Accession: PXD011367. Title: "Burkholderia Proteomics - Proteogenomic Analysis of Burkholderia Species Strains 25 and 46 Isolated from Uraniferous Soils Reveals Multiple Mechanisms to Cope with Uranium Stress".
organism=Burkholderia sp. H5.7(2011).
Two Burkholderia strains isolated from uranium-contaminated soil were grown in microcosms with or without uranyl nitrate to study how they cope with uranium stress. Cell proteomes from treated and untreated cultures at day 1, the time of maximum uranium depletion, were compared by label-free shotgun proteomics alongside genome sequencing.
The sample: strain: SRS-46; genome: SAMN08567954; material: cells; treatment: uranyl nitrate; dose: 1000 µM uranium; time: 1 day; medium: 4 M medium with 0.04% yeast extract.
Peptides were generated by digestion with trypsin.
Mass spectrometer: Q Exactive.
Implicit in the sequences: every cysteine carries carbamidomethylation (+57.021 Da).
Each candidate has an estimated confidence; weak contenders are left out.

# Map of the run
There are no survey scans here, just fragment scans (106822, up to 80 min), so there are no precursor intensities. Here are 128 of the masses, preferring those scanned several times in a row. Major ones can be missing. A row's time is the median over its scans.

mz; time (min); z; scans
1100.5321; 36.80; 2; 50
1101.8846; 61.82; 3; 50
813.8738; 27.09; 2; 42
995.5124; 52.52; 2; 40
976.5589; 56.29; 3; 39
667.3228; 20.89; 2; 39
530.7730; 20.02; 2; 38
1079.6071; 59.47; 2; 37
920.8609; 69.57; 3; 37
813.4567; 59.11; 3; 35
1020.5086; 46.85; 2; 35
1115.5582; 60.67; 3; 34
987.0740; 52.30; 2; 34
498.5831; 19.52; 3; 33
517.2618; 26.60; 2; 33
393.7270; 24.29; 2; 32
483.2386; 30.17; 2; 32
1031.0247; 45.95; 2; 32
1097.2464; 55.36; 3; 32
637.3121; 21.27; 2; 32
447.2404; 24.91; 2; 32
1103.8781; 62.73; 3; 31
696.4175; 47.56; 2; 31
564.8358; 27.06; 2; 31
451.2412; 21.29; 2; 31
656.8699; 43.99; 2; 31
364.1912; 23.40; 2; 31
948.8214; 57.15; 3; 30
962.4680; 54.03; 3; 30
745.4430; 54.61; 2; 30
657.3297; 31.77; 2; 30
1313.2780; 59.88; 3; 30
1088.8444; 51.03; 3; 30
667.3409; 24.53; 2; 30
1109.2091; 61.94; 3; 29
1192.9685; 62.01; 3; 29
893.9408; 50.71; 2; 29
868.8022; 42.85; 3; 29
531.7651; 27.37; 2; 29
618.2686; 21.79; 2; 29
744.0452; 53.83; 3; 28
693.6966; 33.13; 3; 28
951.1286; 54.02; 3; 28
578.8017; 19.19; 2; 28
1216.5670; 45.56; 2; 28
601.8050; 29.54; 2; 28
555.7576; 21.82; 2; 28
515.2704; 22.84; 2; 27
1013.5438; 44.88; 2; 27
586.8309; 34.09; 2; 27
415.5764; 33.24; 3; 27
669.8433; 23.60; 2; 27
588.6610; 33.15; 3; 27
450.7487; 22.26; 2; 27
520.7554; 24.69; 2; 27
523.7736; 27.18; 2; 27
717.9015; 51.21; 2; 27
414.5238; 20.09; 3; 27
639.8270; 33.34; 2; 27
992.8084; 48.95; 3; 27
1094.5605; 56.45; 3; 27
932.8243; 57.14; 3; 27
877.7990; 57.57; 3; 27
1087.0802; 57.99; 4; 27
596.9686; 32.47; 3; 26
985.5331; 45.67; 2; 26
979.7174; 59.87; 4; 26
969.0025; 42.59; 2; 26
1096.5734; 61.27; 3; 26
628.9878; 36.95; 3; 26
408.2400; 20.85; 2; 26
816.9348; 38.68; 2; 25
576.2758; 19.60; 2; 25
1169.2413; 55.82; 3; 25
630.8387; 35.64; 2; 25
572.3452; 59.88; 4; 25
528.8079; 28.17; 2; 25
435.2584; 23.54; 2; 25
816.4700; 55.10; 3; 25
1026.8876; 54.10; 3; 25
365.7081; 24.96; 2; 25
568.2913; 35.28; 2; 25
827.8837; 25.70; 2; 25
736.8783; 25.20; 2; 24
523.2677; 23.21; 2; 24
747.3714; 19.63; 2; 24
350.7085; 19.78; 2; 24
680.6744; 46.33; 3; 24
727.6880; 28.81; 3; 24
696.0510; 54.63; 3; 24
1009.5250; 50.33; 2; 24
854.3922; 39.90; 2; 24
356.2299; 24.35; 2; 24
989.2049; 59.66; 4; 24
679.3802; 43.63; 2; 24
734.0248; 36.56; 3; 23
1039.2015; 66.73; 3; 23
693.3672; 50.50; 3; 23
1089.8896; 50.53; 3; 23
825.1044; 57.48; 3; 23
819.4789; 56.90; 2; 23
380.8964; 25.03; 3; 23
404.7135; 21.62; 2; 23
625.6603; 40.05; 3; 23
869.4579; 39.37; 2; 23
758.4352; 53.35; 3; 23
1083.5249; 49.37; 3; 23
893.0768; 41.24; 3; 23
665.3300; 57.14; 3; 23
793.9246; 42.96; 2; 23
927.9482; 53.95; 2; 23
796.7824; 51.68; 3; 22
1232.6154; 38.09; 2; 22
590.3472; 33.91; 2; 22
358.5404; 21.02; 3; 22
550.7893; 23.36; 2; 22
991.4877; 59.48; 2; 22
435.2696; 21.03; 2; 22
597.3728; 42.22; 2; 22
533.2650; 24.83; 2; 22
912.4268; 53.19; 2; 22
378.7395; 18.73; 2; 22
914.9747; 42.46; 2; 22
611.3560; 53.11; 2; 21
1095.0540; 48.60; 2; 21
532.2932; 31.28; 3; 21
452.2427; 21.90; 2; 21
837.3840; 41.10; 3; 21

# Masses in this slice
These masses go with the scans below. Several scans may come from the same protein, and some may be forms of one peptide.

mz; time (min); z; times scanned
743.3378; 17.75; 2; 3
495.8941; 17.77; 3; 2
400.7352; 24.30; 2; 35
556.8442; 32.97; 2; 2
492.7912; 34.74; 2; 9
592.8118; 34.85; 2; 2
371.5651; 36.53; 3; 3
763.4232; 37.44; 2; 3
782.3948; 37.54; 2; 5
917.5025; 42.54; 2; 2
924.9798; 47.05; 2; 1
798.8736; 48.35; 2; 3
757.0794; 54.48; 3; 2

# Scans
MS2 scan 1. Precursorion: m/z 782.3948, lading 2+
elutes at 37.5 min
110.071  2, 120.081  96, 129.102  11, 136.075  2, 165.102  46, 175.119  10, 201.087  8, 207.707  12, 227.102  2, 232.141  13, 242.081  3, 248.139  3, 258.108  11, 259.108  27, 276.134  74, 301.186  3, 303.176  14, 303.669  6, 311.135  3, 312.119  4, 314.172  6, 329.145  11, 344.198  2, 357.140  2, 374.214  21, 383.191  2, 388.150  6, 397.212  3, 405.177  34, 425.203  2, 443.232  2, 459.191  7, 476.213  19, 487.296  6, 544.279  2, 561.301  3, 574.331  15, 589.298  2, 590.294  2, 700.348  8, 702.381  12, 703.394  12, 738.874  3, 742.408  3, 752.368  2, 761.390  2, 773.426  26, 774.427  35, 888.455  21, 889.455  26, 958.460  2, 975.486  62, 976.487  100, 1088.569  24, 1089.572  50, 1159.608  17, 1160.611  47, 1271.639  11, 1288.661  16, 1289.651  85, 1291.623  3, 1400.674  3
Assignment: FQEALSDAQSLAAGR
How sure: 99%
Not ruled out: none
Source protein: a variant or close relative of Chaperone protein ClpB (clpB, A0A102LMR3, Burkholderia ubonensis)
Assigned peaks: 175.12 y1 | 232.14 y2 | 303.18 y3 | 374.21 y4 | 487.30 y5 | 574.33 y6 | 702.38 y7 | 773.43 y8 | 888.46 y9 | 975.49 y10 | 1088.57 y11 | 1159.61 y12 | 1288.66 y13 | 276.13 b2 | 405.18 b3 | 476.21 b4 | 589.30 b5 | 958.46 y10-NH3 | 700.35 y14-NH3^2 | 259.11 b2-NH3 | 388.15 b3-NH3 | 459.19 b4-NH3 | 248.14 a2 | 561.30 a5 | 201.09 internal EA | 258.11 internal QE | 311.14 internal QEA-H2O | 314.17 internal EAL | 329.15 internal QEA | 120.08 F immonium

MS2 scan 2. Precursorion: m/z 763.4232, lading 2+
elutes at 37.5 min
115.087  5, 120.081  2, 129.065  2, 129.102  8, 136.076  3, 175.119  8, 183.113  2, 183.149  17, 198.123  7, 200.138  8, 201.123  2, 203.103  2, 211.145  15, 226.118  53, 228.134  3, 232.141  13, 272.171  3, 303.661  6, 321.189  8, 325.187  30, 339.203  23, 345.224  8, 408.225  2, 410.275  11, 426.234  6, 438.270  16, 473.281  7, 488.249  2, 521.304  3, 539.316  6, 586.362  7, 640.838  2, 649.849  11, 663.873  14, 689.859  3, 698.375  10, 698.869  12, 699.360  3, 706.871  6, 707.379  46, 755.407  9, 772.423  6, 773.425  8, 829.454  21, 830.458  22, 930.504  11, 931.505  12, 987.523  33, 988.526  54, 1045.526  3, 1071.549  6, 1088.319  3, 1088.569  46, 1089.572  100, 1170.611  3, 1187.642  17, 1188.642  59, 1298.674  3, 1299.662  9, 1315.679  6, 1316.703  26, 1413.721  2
Assignment: no reliable match

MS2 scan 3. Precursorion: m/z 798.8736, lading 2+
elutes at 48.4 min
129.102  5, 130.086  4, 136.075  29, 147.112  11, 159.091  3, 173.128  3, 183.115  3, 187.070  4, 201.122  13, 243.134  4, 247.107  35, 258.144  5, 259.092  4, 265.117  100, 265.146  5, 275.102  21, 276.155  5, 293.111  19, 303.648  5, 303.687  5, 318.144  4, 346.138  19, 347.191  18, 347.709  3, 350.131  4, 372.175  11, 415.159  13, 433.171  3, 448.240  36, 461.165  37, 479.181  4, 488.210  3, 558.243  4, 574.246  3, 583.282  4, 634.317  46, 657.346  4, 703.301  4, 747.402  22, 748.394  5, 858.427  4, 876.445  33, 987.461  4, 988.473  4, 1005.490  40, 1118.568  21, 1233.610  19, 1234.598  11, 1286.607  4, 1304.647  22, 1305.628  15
Assignment: EYADLEEIWTAEK
How sure: 99%
Not ruled out: none
Source protein: a variant or close relative of Chaperone protein ClpB (clpB, A0A102LMR3, Burkholderia ubonensis)
Assigned peaks: 147.11 y1 | 276.16 y2 | 347.19 y3 | 448.24 y4 | 634.32 y5 | 747.40 y6 | 876.45 y7 | 1005.49 y8 | 1118.57 y9 | 1233.61 y10 | 1304.65 y11 | 293.11 b2 | 479.18 b4 | 129.10 y1-H2O | 130.09 y1-NH3 | 258.14 y2-H2O | 858.43 y7-H2O | 987.46 y8-H2O | 988.47 y8-NH3 | 1286.61 y11-H2O | 275.10 b2-H2O | 346.14 b3-H2O | 461.17 b4-H2O | 574.25 b5-H2O | 703.30 b6-H2O | 265.12 a2 | 187.07 internal AD | 243.13 internal LE | 259.09 internal EE | 350.13 internal YAD | 372.18 internal LEE | 488.21 internal WTAE | 136.08 Y immonium | 159.09 W immonium

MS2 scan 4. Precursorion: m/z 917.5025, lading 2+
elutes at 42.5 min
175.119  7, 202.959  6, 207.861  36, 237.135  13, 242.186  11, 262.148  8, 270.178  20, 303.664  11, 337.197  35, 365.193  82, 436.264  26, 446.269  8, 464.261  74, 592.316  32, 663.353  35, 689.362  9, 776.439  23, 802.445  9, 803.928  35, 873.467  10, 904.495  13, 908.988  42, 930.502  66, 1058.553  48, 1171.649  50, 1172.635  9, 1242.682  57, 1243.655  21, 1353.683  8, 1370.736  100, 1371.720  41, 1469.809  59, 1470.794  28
Assignment: AGVHVQALQGALNEAISR
How sure: 99%
Not ruled out: none
Source protein: Chaperone protein ClpB (clpB, A0A102LMR3, Burkholderia ubonensis)
Assigned peaks: 175.12 y1 | 262.15 y2 | 446.27 y4 | 689.36 y6 | 802.45 y7 | 873.47 y8 | 930.50 y9 | 1058.55 y10 | 1171.65 y11 | 1242.68 y12 | 1370.74 y13 | 1469.81 y14 | 803.93 y15^2 | 365.19 b4 | 464.26 b5 | 592.32 b6 | 663.35 b7 | 776.44 b8 | 904.50 b9 | 1371.72 b14-NH3 | 337.20 a4 | 436.26 a5 | 908.99 precursor-NH3^2 | 237.14 internal VH

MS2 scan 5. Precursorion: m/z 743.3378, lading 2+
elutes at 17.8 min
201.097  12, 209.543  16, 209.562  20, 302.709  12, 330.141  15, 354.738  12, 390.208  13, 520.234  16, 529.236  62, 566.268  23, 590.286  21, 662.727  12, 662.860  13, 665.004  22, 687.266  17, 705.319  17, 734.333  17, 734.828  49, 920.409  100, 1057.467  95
Assignment: GGSQVHSQDAESQR
How sure: 90%
Not ruled out: none
Source protein: Chaperone protein ClpB (clpB, A0A102LMR3, Burkholderia ubonensis)
Assigned peaks: 390.21 y3 | 590.29 y5 | 705.32 y6 | 920.41 y8 | 1057.47 y9 | 529.24 y9^2 | 330.14 b4 | 566.27 b6 | 520.23 y9-H2O^2 | 734.33 precursor-H2O^2 | 734.83 precursor-NH3^2

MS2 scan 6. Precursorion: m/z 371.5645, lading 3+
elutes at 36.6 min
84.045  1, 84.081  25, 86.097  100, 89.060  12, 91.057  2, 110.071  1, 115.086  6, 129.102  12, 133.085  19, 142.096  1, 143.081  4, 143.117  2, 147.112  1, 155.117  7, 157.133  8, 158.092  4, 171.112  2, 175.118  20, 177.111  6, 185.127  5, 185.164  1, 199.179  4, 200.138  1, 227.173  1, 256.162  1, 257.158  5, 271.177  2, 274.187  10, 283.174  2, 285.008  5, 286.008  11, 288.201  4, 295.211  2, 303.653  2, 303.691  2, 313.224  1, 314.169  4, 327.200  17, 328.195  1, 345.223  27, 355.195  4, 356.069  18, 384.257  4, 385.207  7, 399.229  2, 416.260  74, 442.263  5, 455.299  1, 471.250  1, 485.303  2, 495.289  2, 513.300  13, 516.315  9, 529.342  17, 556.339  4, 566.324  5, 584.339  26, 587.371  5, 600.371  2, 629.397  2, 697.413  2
Assignment: KALEAAIAAVR
How sure: 99%
Not ruled out: none
Source protein: Chaperone protein ClpB (clpB, A0A102LMR3, Burkholderia ubonensis)
Assigned peaks: 175.12 y1 | 274.19 y2 | 345.22 y3 | 416.26 y4 | 529.34 y5 | 200.14 b2 | 313.22 b3 | 442.26 b4 | 513.30 b5 | 257.16 b5^2 | 584.34 b6 | 697.41 b7 | 158.09 y1-NH3 | 328.20 y3-NH3 | 399.23 y4-NH3 | 295.21 b3-H2O | 495.29 b5-H2O | 566.32 b6-H2O | 485.30 a5 | 556.34 a6 | 115.09 internal AA-CO | 143.08 internal AA | 143.12 internal AV-CO | 157.13 internal AL-CO | 171.11 internal AV | 185.13 internal AL | 256.16 internal AAI | 314.17 internal ALE | 327.20 internal AAIA | 385.21 internal ALEA | 84.05 E-H2O immonium | 84.08 K-NH3 immonium | 86.10 L/I immonium

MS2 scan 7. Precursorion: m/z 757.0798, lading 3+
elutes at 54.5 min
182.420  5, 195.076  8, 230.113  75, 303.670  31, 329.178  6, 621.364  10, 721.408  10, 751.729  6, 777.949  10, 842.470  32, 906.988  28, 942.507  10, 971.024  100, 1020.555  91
Assignment: TQVGAEEIAEVVSRATGIPVSR
How sure: 90%
Not ruled out: none
Source protein: a variant or close relative of Chaperone protein ClpB (clpB, A0A102LMR3, Burkholderia ubonensis)
Assigned peaks: 621.36 y12^2 | 721.41 y14^2 | 777.95 y15^2 | 842.47 y16^2 | 906.99 y17^2 | 942.51 y18^2 | 971.02 y19^2 | 1020.56 y20^2 | 230.11 b2 | 329.18 b3

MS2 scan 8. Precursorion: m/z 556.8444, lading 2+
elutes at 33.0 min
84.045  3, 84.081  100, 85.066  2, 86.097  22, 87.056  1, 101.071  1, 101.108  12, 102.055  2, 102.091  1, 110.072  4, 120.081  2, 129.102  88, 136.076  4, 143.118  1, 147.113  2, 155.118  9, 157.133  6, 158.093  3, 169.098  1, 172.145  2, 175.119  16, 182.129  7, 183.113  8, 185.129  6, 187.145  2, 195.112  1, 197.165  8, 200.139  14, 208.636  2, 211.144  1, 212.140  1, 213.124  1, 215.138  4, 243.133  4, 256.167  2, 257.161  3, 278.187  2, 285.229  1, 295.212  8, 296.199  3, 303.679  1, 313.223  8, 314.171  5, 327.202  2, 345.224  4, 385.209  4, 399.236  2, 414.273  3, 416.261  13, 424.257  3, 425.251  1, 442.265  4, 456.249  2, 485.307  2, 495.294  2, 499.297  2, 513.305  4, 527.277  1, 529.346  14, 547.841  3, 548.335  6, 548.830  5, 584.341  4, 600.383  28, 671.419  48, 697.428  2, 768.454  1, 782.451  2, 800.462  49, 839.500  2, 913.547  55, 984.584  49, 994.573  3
Same neutral mass as scan 6, at another charge, but 4 min earlier. Shared peaks include scan 6's b4, b5, b6, b7, y1, y3, y4 and y5.
Assignment: KALEAAIAAVR
How sure: 99%
Not ruled out: none
Source protein: Chaperone protein ClpB (clpB, A0A102LMR3, Burkholderia ubonensis)
Assigned peaks: 175.12 y1 | 345.22 y3 | 416.26 y4 | 529.35 y5 | 600.38 y6 | 671.42 y7 | 800.46 y8 | 913.55 y9 | 984.58 y10 | 200.14 b2 | 313.22 b3 | 442.27 b4 | 513.31 b5 | 584.34 b6 | 697.43 b7 | 768.45 b8 | 839.50 b9 | 158.09 y1-NH3 | 257.16 y2-NH3 | 399.24 y4-NH3 | 782.45 y8-H2O | 182.13 b2-H2O | 183.11 b2-NH3 | 295.21 b3-H2O | 296.20 b3-NH3 | 424.26 b4-H2O | 495.29 b5-H2O | 101.11 a1 | 172.15 a2 | 285.23 a3 | 414.27 a4 | 485.31 a5 | 547.84 precursor-H2O^2 | 548.34 precursor-NH3^2 | 157.13 internal AL-CO | 185.13 internal AL | 215.14 internal LE-CO | 243.13 internal LE | 256.17 internal AAI | 314.17 internal ALE | 327.20 internal AAIA | 385.21 internal ALEA | 84.05 E-H2O immonium | 84.08 K-NH3 immonium | 86.10 L/I immonium | 102.06 E immonium

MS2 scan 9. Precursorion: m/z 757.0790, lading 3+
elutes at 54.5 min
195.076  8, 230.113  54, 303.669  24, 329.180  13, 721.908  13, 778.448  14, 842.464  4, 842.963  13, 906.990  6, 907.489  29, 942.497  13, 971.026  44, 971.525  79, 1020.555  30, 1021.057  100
Same precursor as scan 7 and at about the same time. The peaks in common include that scan's b2, b3, y16^2, y17^2, y18^2, y19^2 and y20^2.
Assignment: TQVGAEEIAEVVSRATGIPVSR
How sure: 60%
Not ruled out: none
Source protein: a variant or close relative of Chaperone protein ClpB (clpB, A0A102LMR3, Burkholderia ubonensis), if the peptide is right
Assigned peaks: 842.46 y16^2 | 906.99 y17^2 | 942.50 y18^2 | 971.03 y19^2 | 1020.56 y20^2 | 230.11 b2 | 329.18 b3 | 971.53 y19^2 M+1

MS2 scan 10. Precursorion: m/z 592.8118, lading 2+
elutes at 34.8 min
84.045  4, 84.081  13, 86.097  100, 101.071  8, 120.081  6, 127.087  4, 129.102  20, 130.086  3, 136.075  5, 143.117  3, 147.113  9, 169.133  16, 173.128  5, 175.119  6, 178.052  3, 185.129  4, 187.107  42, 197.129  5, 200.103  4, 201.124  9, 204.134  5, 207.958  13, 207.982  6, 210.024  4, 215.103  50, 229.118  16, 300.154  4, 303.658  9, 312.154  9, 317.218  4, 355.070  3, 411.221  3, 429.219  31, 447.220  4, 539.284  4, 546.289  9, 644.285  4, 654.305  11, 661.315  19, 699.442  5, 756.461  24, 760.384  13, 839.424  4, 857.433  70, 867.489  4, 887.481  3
Assignment: DVIPVDINDGK
How sure: 99%
Not ruled out: none
Source protein: a variant or close relative of Chaperone protein ClpB (clpB, A0A102LMR3, Burkholderia ubonensis)
Assigned peaks: 147.11 y1 | 204.13 y2 | 546.29 y5 | 661.32 y6 | 760.38 y7 | 857.43 y8 | 429.22 y8^2 | 215.10 b2 | 129.10 y1-H2O | 130.09 y1-NH3 | 644.29 y6-NH3 | 839.42 y8-H2O | 187.11 a2 | 169.13 internal PV-CO | 197.13 internal PV | 201.12 internal DI-CO | 229.12 internal DI | 312.15 internal PVD | 539.28 internal PVDIN | 654.31 internal PVDIND | 84.08 K-NH3 immonium | 86.10 L/I immonium

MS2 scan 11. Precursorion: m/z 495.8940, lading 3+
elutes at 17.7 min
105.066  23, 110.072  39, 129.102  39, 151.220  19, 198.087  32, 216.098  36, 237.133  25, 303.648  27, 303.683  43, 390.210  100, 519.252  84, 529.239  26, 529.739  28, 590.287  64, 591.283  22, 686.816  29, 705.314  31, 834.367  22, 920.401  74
The same neutral mass as scan 5, at another charge and at about the same time. Recurring here: scan 5's y3, y5, y6, y8 and y9^2.
Assignment: GGSQVHSQDAESQR
How sure: 90%
Not ruled out: none
Source protein: Chaperone protein ClpB (clpB, A0A102LMR3, Burkholderia ubonensis)
Assigned peaks: 390.21 y3 | 519.25 y4 | 590.29 y5 | 705.31 y6 | 920.40 y8 | 529.24 y9^2 | 198.09 internal SQ-H2O | 216.10 internal SQ | 237.13 internal VH | 110.07 H immonium | 529.74 y9^2 M+1

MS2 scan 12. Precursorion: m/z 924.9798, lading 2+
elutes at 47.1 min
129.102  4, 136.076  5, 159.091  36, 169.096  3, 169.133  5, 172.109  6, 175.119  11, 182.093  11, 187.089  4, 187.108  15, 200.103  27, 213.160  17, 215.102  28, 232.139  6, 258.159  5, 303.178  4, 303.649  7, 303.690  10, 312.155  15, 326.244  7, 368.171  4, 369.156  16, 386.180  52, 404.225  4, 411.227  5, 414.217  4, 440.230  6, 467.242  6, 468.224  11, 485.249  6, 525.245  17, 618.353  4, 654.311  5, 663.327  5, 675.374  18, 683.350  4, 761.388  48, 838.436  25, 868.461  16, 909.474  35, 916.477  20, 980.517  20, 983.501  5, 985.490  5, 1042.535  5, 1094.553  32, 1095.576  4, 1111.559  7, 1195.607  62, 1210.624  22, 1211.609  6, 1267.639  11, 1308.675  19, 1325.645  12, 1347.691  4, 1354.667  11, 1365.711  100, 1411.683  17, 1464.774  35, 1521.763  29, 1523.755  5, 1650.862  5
Against scan 10, the neutral mass is about 664.34 Da heavier. The peaks in common include scan 10's b2. Shifted by that mass, divided by the ion's charge: scan 10's y2 to 868.46 (y7 here), y5 to 1210.62 (y10 here), y6 to 1325.65 (y11 here), y8 to 1521.76 (y13 here), y8^2 to 761.39 (y13^2 here).
Assignment: DVIPVDINDGKFVFDR
How sure: 99%
Not ruled out: none
Source protein: a variant or close relative of Chaperone protein ClpB (clpB, A0A102LMR3, Burkholderia ubonensis)
Assigned peaks: 175.12 y1 | 683.35 y5 | 868.46 y7 | 983.50 y8 | 1210.62 y10 | 1325.65 y11 | 663.33 y11^2 | 1521.76 y13 | 761.39 y13^2 | 215.10 b2 | 187.11 a2 | 312.16 internal PVD | 654.31 internal PVDIND

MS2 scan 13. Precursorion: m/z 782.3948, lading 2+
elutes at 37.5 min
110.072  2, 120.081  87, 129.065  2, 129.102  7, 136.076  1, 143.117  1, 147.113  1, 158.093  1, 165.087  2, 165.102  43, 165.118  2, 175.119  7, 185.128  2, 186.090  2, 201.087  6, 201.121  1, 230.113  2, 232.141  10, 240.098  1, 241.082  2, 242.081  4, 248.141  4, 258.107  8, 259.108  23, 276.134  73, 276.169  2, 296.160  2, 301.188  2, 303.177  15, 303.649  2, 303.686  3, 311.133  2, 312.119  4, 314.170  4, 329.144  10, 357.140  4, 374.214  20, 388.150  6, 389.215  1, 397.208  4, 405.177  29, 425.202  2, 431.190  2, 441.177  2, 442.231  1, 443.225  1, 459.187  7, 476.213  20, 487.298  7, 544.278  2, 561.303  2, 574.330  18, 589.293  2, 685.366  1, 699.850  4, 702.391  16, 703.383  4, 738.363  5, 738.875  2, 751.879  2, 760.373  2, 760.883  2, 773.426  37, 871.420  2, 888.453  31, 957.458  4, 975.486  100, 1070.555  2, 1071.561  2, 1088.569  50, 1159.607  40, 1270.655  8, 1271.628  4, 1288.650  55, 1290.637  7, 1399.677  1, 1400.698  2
Same precursor as scan 1 and at about the same time. The peaks in common include scan 1's y6, y7, y8, y9, y10, y11, y12 and y13.
Assignment: FQEALSDAQSLAAGR
How sure: 99%
Not ruled out: none
Source protein: a variant or close relative of Chaperone protein ClpB (clpB, A0A102LMR3, Burkholderia ubonensis)
Assigned peaks: 175.12 y1 | 232.14 y2 | 303.18 y3 | 374.21 y4 | 487.30 y5 | 574.33 y6 | 702.39 y7 | 773.43 y8 | 888.45 y9 | 975.49 y10 | 1088.57 y11 | 1159.61 y12 | 1288.65 y13 | 276.13 b2 | 405.18 b3 | 476.21 b4 | 589.29 b5 | 158.09 y1-NH3 | 685.37 y7-NH3 | 871.42 y9-NH3 | 1070.56 y11-H2O | 1271.63 y13-NH3 | 1399.68 y14-NH3 | 699.85 y14-H2O^2 | 259.11 b2-NH3 | 388.15 b3-NH3 | 459.19 b4-NH3 | 248.14 a2 | 561.30 a5 | 129.07 internal AG | 185.13 internal AL | 201.09 internal EA | 201.12 internal LS | 230.11 internal QE-CO | 240.10 internal QE-H2O | 258.11 internal QE | 296.16 internal EAL-H2O | 311.13 internal QEA-H2O | 314.17 internal EAL | 329.14 internal QEA | 442.23 internal QEAL | 120.08 F immonium | 1071.56 y11-H2O M+1

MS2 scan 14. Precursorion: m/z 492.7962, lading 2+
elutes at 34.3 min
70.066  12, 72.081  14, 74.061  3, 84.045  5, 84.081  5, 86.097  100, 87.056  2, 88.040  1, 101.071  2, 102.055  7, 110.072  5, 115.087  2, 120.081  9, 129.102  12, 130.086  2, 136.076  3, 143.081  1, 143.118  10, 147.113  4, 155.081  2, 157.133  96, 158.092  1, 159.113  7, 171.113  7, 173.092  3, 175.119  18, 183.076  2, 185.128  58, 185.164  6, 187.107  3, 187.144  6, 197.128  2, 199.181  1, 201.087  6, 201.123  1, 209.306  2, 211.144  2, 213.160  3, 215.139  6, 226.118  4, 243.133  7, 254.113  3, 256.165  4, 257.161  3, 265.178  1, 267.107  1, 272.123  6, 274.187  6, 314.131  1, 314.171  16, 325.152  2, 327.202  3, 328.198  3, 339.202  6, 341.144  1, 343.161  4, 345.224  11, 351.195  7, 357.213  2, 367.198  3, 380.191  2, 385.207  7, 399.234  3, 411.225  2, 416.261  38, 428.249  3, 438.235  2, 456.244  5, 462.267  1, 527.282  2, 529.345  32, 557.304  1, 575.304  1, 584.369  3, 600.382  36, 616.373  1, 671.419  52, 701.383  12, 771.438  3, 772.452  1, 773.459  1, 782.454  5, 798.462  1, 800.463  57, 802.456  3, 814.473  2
Relative to scan 6, this peptide measures about 128.09 Da lighter. Recurring here: scan 6's y1, y2, y3, y4 and y5. Moved by the same mass: scan 6's b3 to 185.13 (b2 here), b4 to 314.17 (b3 here), b5 to 385.21 (b4 here), b6 to 456.24 (b5 here).
Assignment: ALEAAIAAVR
How sure: 99%
Not ruled out: none
Source protein: Chaperone protein ClpB (clpB, A0A102LMR3, Burkholderia ubonensis)
Assigned peaks: 175.12 y1 | 274.19 y2 | 345.22 y3 | 416.26 y4 | 529.35 y5 | 265.18 y5^2 | 600.38 y6 | 671.42 y7 | 800.46 y8 | 185.13 b2 | 314.17 b3 | 385.21 b4 | 456.24 b5 | 158.09 y1-NH3 | 257.16 y2-NH3 | 328.20 y3-NH3 | 399.23 y4-NH3 | 782.45 y8-H2O | 367.20 b4-H2O | 438.24 b5-H2O | 157.13 a2 | 357.21 a4 | 428.25 a5 | 115.09 internal AA-CO | 143.08 internal AA | 143.12 internal AV-CO | 171.11 internal AV | 173.09 internal EA-CO | 183.08 internal EA-H2O | 201.09 internal EA | 215.14 internal LE-CO | 243.13 internal LE | 254.11 internal EAA-H2O | 256.17 internal AAI | 272.12 internal EAA | 327.20 internal AAIA | 72.08 V immonium | 84.05 E-H2O immonium | 86.10 L/I immonium | 102.06 E immonium

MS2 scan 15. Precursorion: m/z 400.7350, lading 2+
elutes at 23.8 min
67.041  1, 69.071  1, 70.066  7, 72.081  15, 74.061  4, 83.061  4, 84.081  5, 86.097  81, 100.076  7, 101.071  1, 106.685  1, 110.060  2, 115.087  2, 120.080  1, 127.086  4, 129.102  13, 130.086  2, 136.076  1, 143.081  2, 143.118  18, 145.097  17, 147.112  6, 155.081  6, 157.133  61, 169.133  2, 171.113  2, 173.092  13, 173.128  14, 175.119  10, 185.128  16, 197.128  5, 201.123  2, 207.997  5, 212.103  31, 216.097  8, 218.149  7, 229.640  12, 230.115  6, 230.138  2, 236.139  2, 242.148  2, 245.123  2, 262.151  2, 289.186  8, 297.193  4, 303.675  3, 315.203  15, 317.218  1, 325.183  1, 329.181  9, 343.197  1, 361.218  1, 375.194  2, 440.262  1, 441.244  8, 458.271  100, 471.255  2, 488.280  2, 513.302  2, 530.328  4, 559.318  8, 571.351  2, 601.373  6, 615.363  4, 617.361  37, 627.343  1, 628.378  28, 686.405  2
Assignment: ATGIPVSR
How sure: 99%
Not ruled out: none
Source protein: a variant or close relative of Chaperone protein ClpB (clpB, A0A102LMR3, Burkholderia ubonensis)
Assigned peaks: 175.12 y1 | 262.15 y2 | 361.22 y3 | 458.27 y4 | 229.64 y4^2 | 571.35 y5 | 628.38 y6 | 173.09 b2 | 230.12 b3 | 343.20 b4 | 245.12 y2-NH3 | 440.26 y4-H2O | 441.24 y4-NH3 | 155.08 b2-H2O | 212.10 b3-H2O | 325.18 b4-H2O | 145.10 a2 | 315.20 a4 | 143.12 internal GI-CO | 169.13 internal PV-CO | 171.11 internal GI | 197.13 internal PV | 70.07 P immonium | 72.08 V immonium | 74.06 T immonium | 86.10 L/I immonium

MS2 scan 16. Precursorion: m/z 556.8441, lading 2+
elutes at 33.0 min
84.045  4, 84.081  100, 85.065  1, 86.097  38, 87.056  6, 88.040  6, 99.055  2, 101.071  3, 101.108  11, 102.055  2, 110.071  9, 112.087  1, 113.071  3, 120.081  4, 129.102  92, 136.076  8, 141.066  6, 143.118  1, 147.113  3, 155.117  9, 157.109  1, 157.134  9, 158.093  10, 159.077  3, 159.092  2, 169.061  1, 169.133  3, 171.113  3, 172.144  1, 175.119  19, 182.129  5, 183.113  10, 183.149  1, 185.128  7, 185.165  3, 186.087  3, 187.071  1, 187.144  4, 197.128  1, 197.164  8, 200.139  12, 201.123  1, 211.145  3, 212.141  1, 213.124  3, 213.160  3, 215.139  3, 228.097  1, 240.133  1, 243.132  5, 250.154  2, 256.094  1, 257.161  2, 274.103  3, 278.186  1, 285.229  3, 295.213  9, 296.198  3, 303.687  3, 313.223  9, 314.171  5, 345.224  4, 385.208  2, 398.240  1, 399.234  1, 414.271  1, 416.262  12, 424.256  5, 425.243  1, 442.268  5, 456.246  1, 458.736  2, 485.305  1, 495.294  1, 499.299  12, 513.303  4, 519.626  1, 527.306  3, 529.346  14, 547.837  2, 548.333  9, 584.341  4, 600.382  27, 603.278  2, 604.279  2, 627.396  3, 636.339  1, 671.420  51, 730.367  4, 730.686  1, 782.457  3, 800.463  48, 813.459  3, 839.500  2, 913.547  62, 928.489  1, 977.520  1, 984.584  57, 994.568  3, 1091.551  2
Same precursor as scan 8 and at about the same time. The peaks in common include that scan's y3, y4, y5, y6, y7, y8, y9 and y10.
Assignment: KALEAAIAAVR
How sure: 99%
Not ruled out: none
Source protein: Chaperone protein ClpB (clpB, A0A102LMR3, Burkholderia ubonensis)
Assigned peaks: 175.12 y1 | 345.22 y3 | 416.26 y4 | 529.35 y5 | 600.38 y6 | 671.42 y7 | 800.46 y8 | 913.55 y9 | 984.58 y10 | 200.14 b2 | 313.22 b3 | 442.27 b4 | 513.30 b5 | 584.34 b6 | 839.50 b9 | 157.11 y1-H2O | 158.09 y1-NH3 | 257.16 y2-NH3 | 399.23 y4-NH3 | 782.46 y8-H2O | 182.13 b2-H2O | 183.11 b2-NH3 | 295.21 b3-H2O | 296.20 b3-NH3 | 424.26 b4-H2O | 425.24 b4-NH3 | 495.29 b5-H2O | 101.11 a1 | 172.14 a2 | 285.23 a3 | 414.27 a4 | 485.31 a5 | 547.84 precursor-H2O^2 | 548.33 precursor-NH3^2 | 143.12 internal AV-CO | 157.13 internal AL-CO | 171.11 internal AV | 185.13 internal AL | 215.14 internal LE-CO | 243.13 internal LE | 314.17 internal ALE | 385.21 internal ALEA | 84.05 E-H2O immonium | 84.08 K-NH3 immonium | 86.10 L/I immonium | 102.06 E immonium | 112.09 R-NH3 immonium

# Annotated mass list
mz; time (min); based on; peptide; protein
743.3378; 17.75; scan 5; GGSQVHSQDAESQR; clpB
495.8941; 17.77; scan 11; GGSQVHSQDAESQR; clpB
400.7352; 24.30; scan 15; ATGIPVSR; a variant or close relative of clpB
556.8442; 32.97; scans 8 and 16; KALEAAIAAVR; clpB
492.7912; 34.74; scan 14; ALEAAIAAVR; clpB
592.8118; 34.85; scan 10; DVIPVDINDGK; a variant or close relative of clpB
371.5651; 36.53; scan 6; KALEAAIAAVR; clpB
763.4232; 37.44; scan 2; unlabelled; -
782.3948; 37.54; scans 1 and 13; FQEALSDAQSLAAGR; a variant or close relative of clpB
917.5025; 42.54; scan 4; AGVHVQALQGALNEAISR; clpB
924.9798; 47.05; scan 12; DVIPVDINDGKFVFDR; a variant or close relative of clpB
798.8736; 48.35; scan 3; EYADLEEIWTAEK; a variant or close relative of clpB
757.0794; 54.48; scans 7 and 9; TQVGAEEIAEVVSRATGIPVSR; a variant or close relative of clpB

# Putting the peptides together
- Scans 1, 3, 4, 5, 6, 7, 8, 10, 11, 12, 13, 14, 15 and 16: 10 peptides of Chaperone protein ClpB (clpB, A0A102LMR3, Burkholderia ubonensis) or of its close relatives. Scan 9 may belong here too.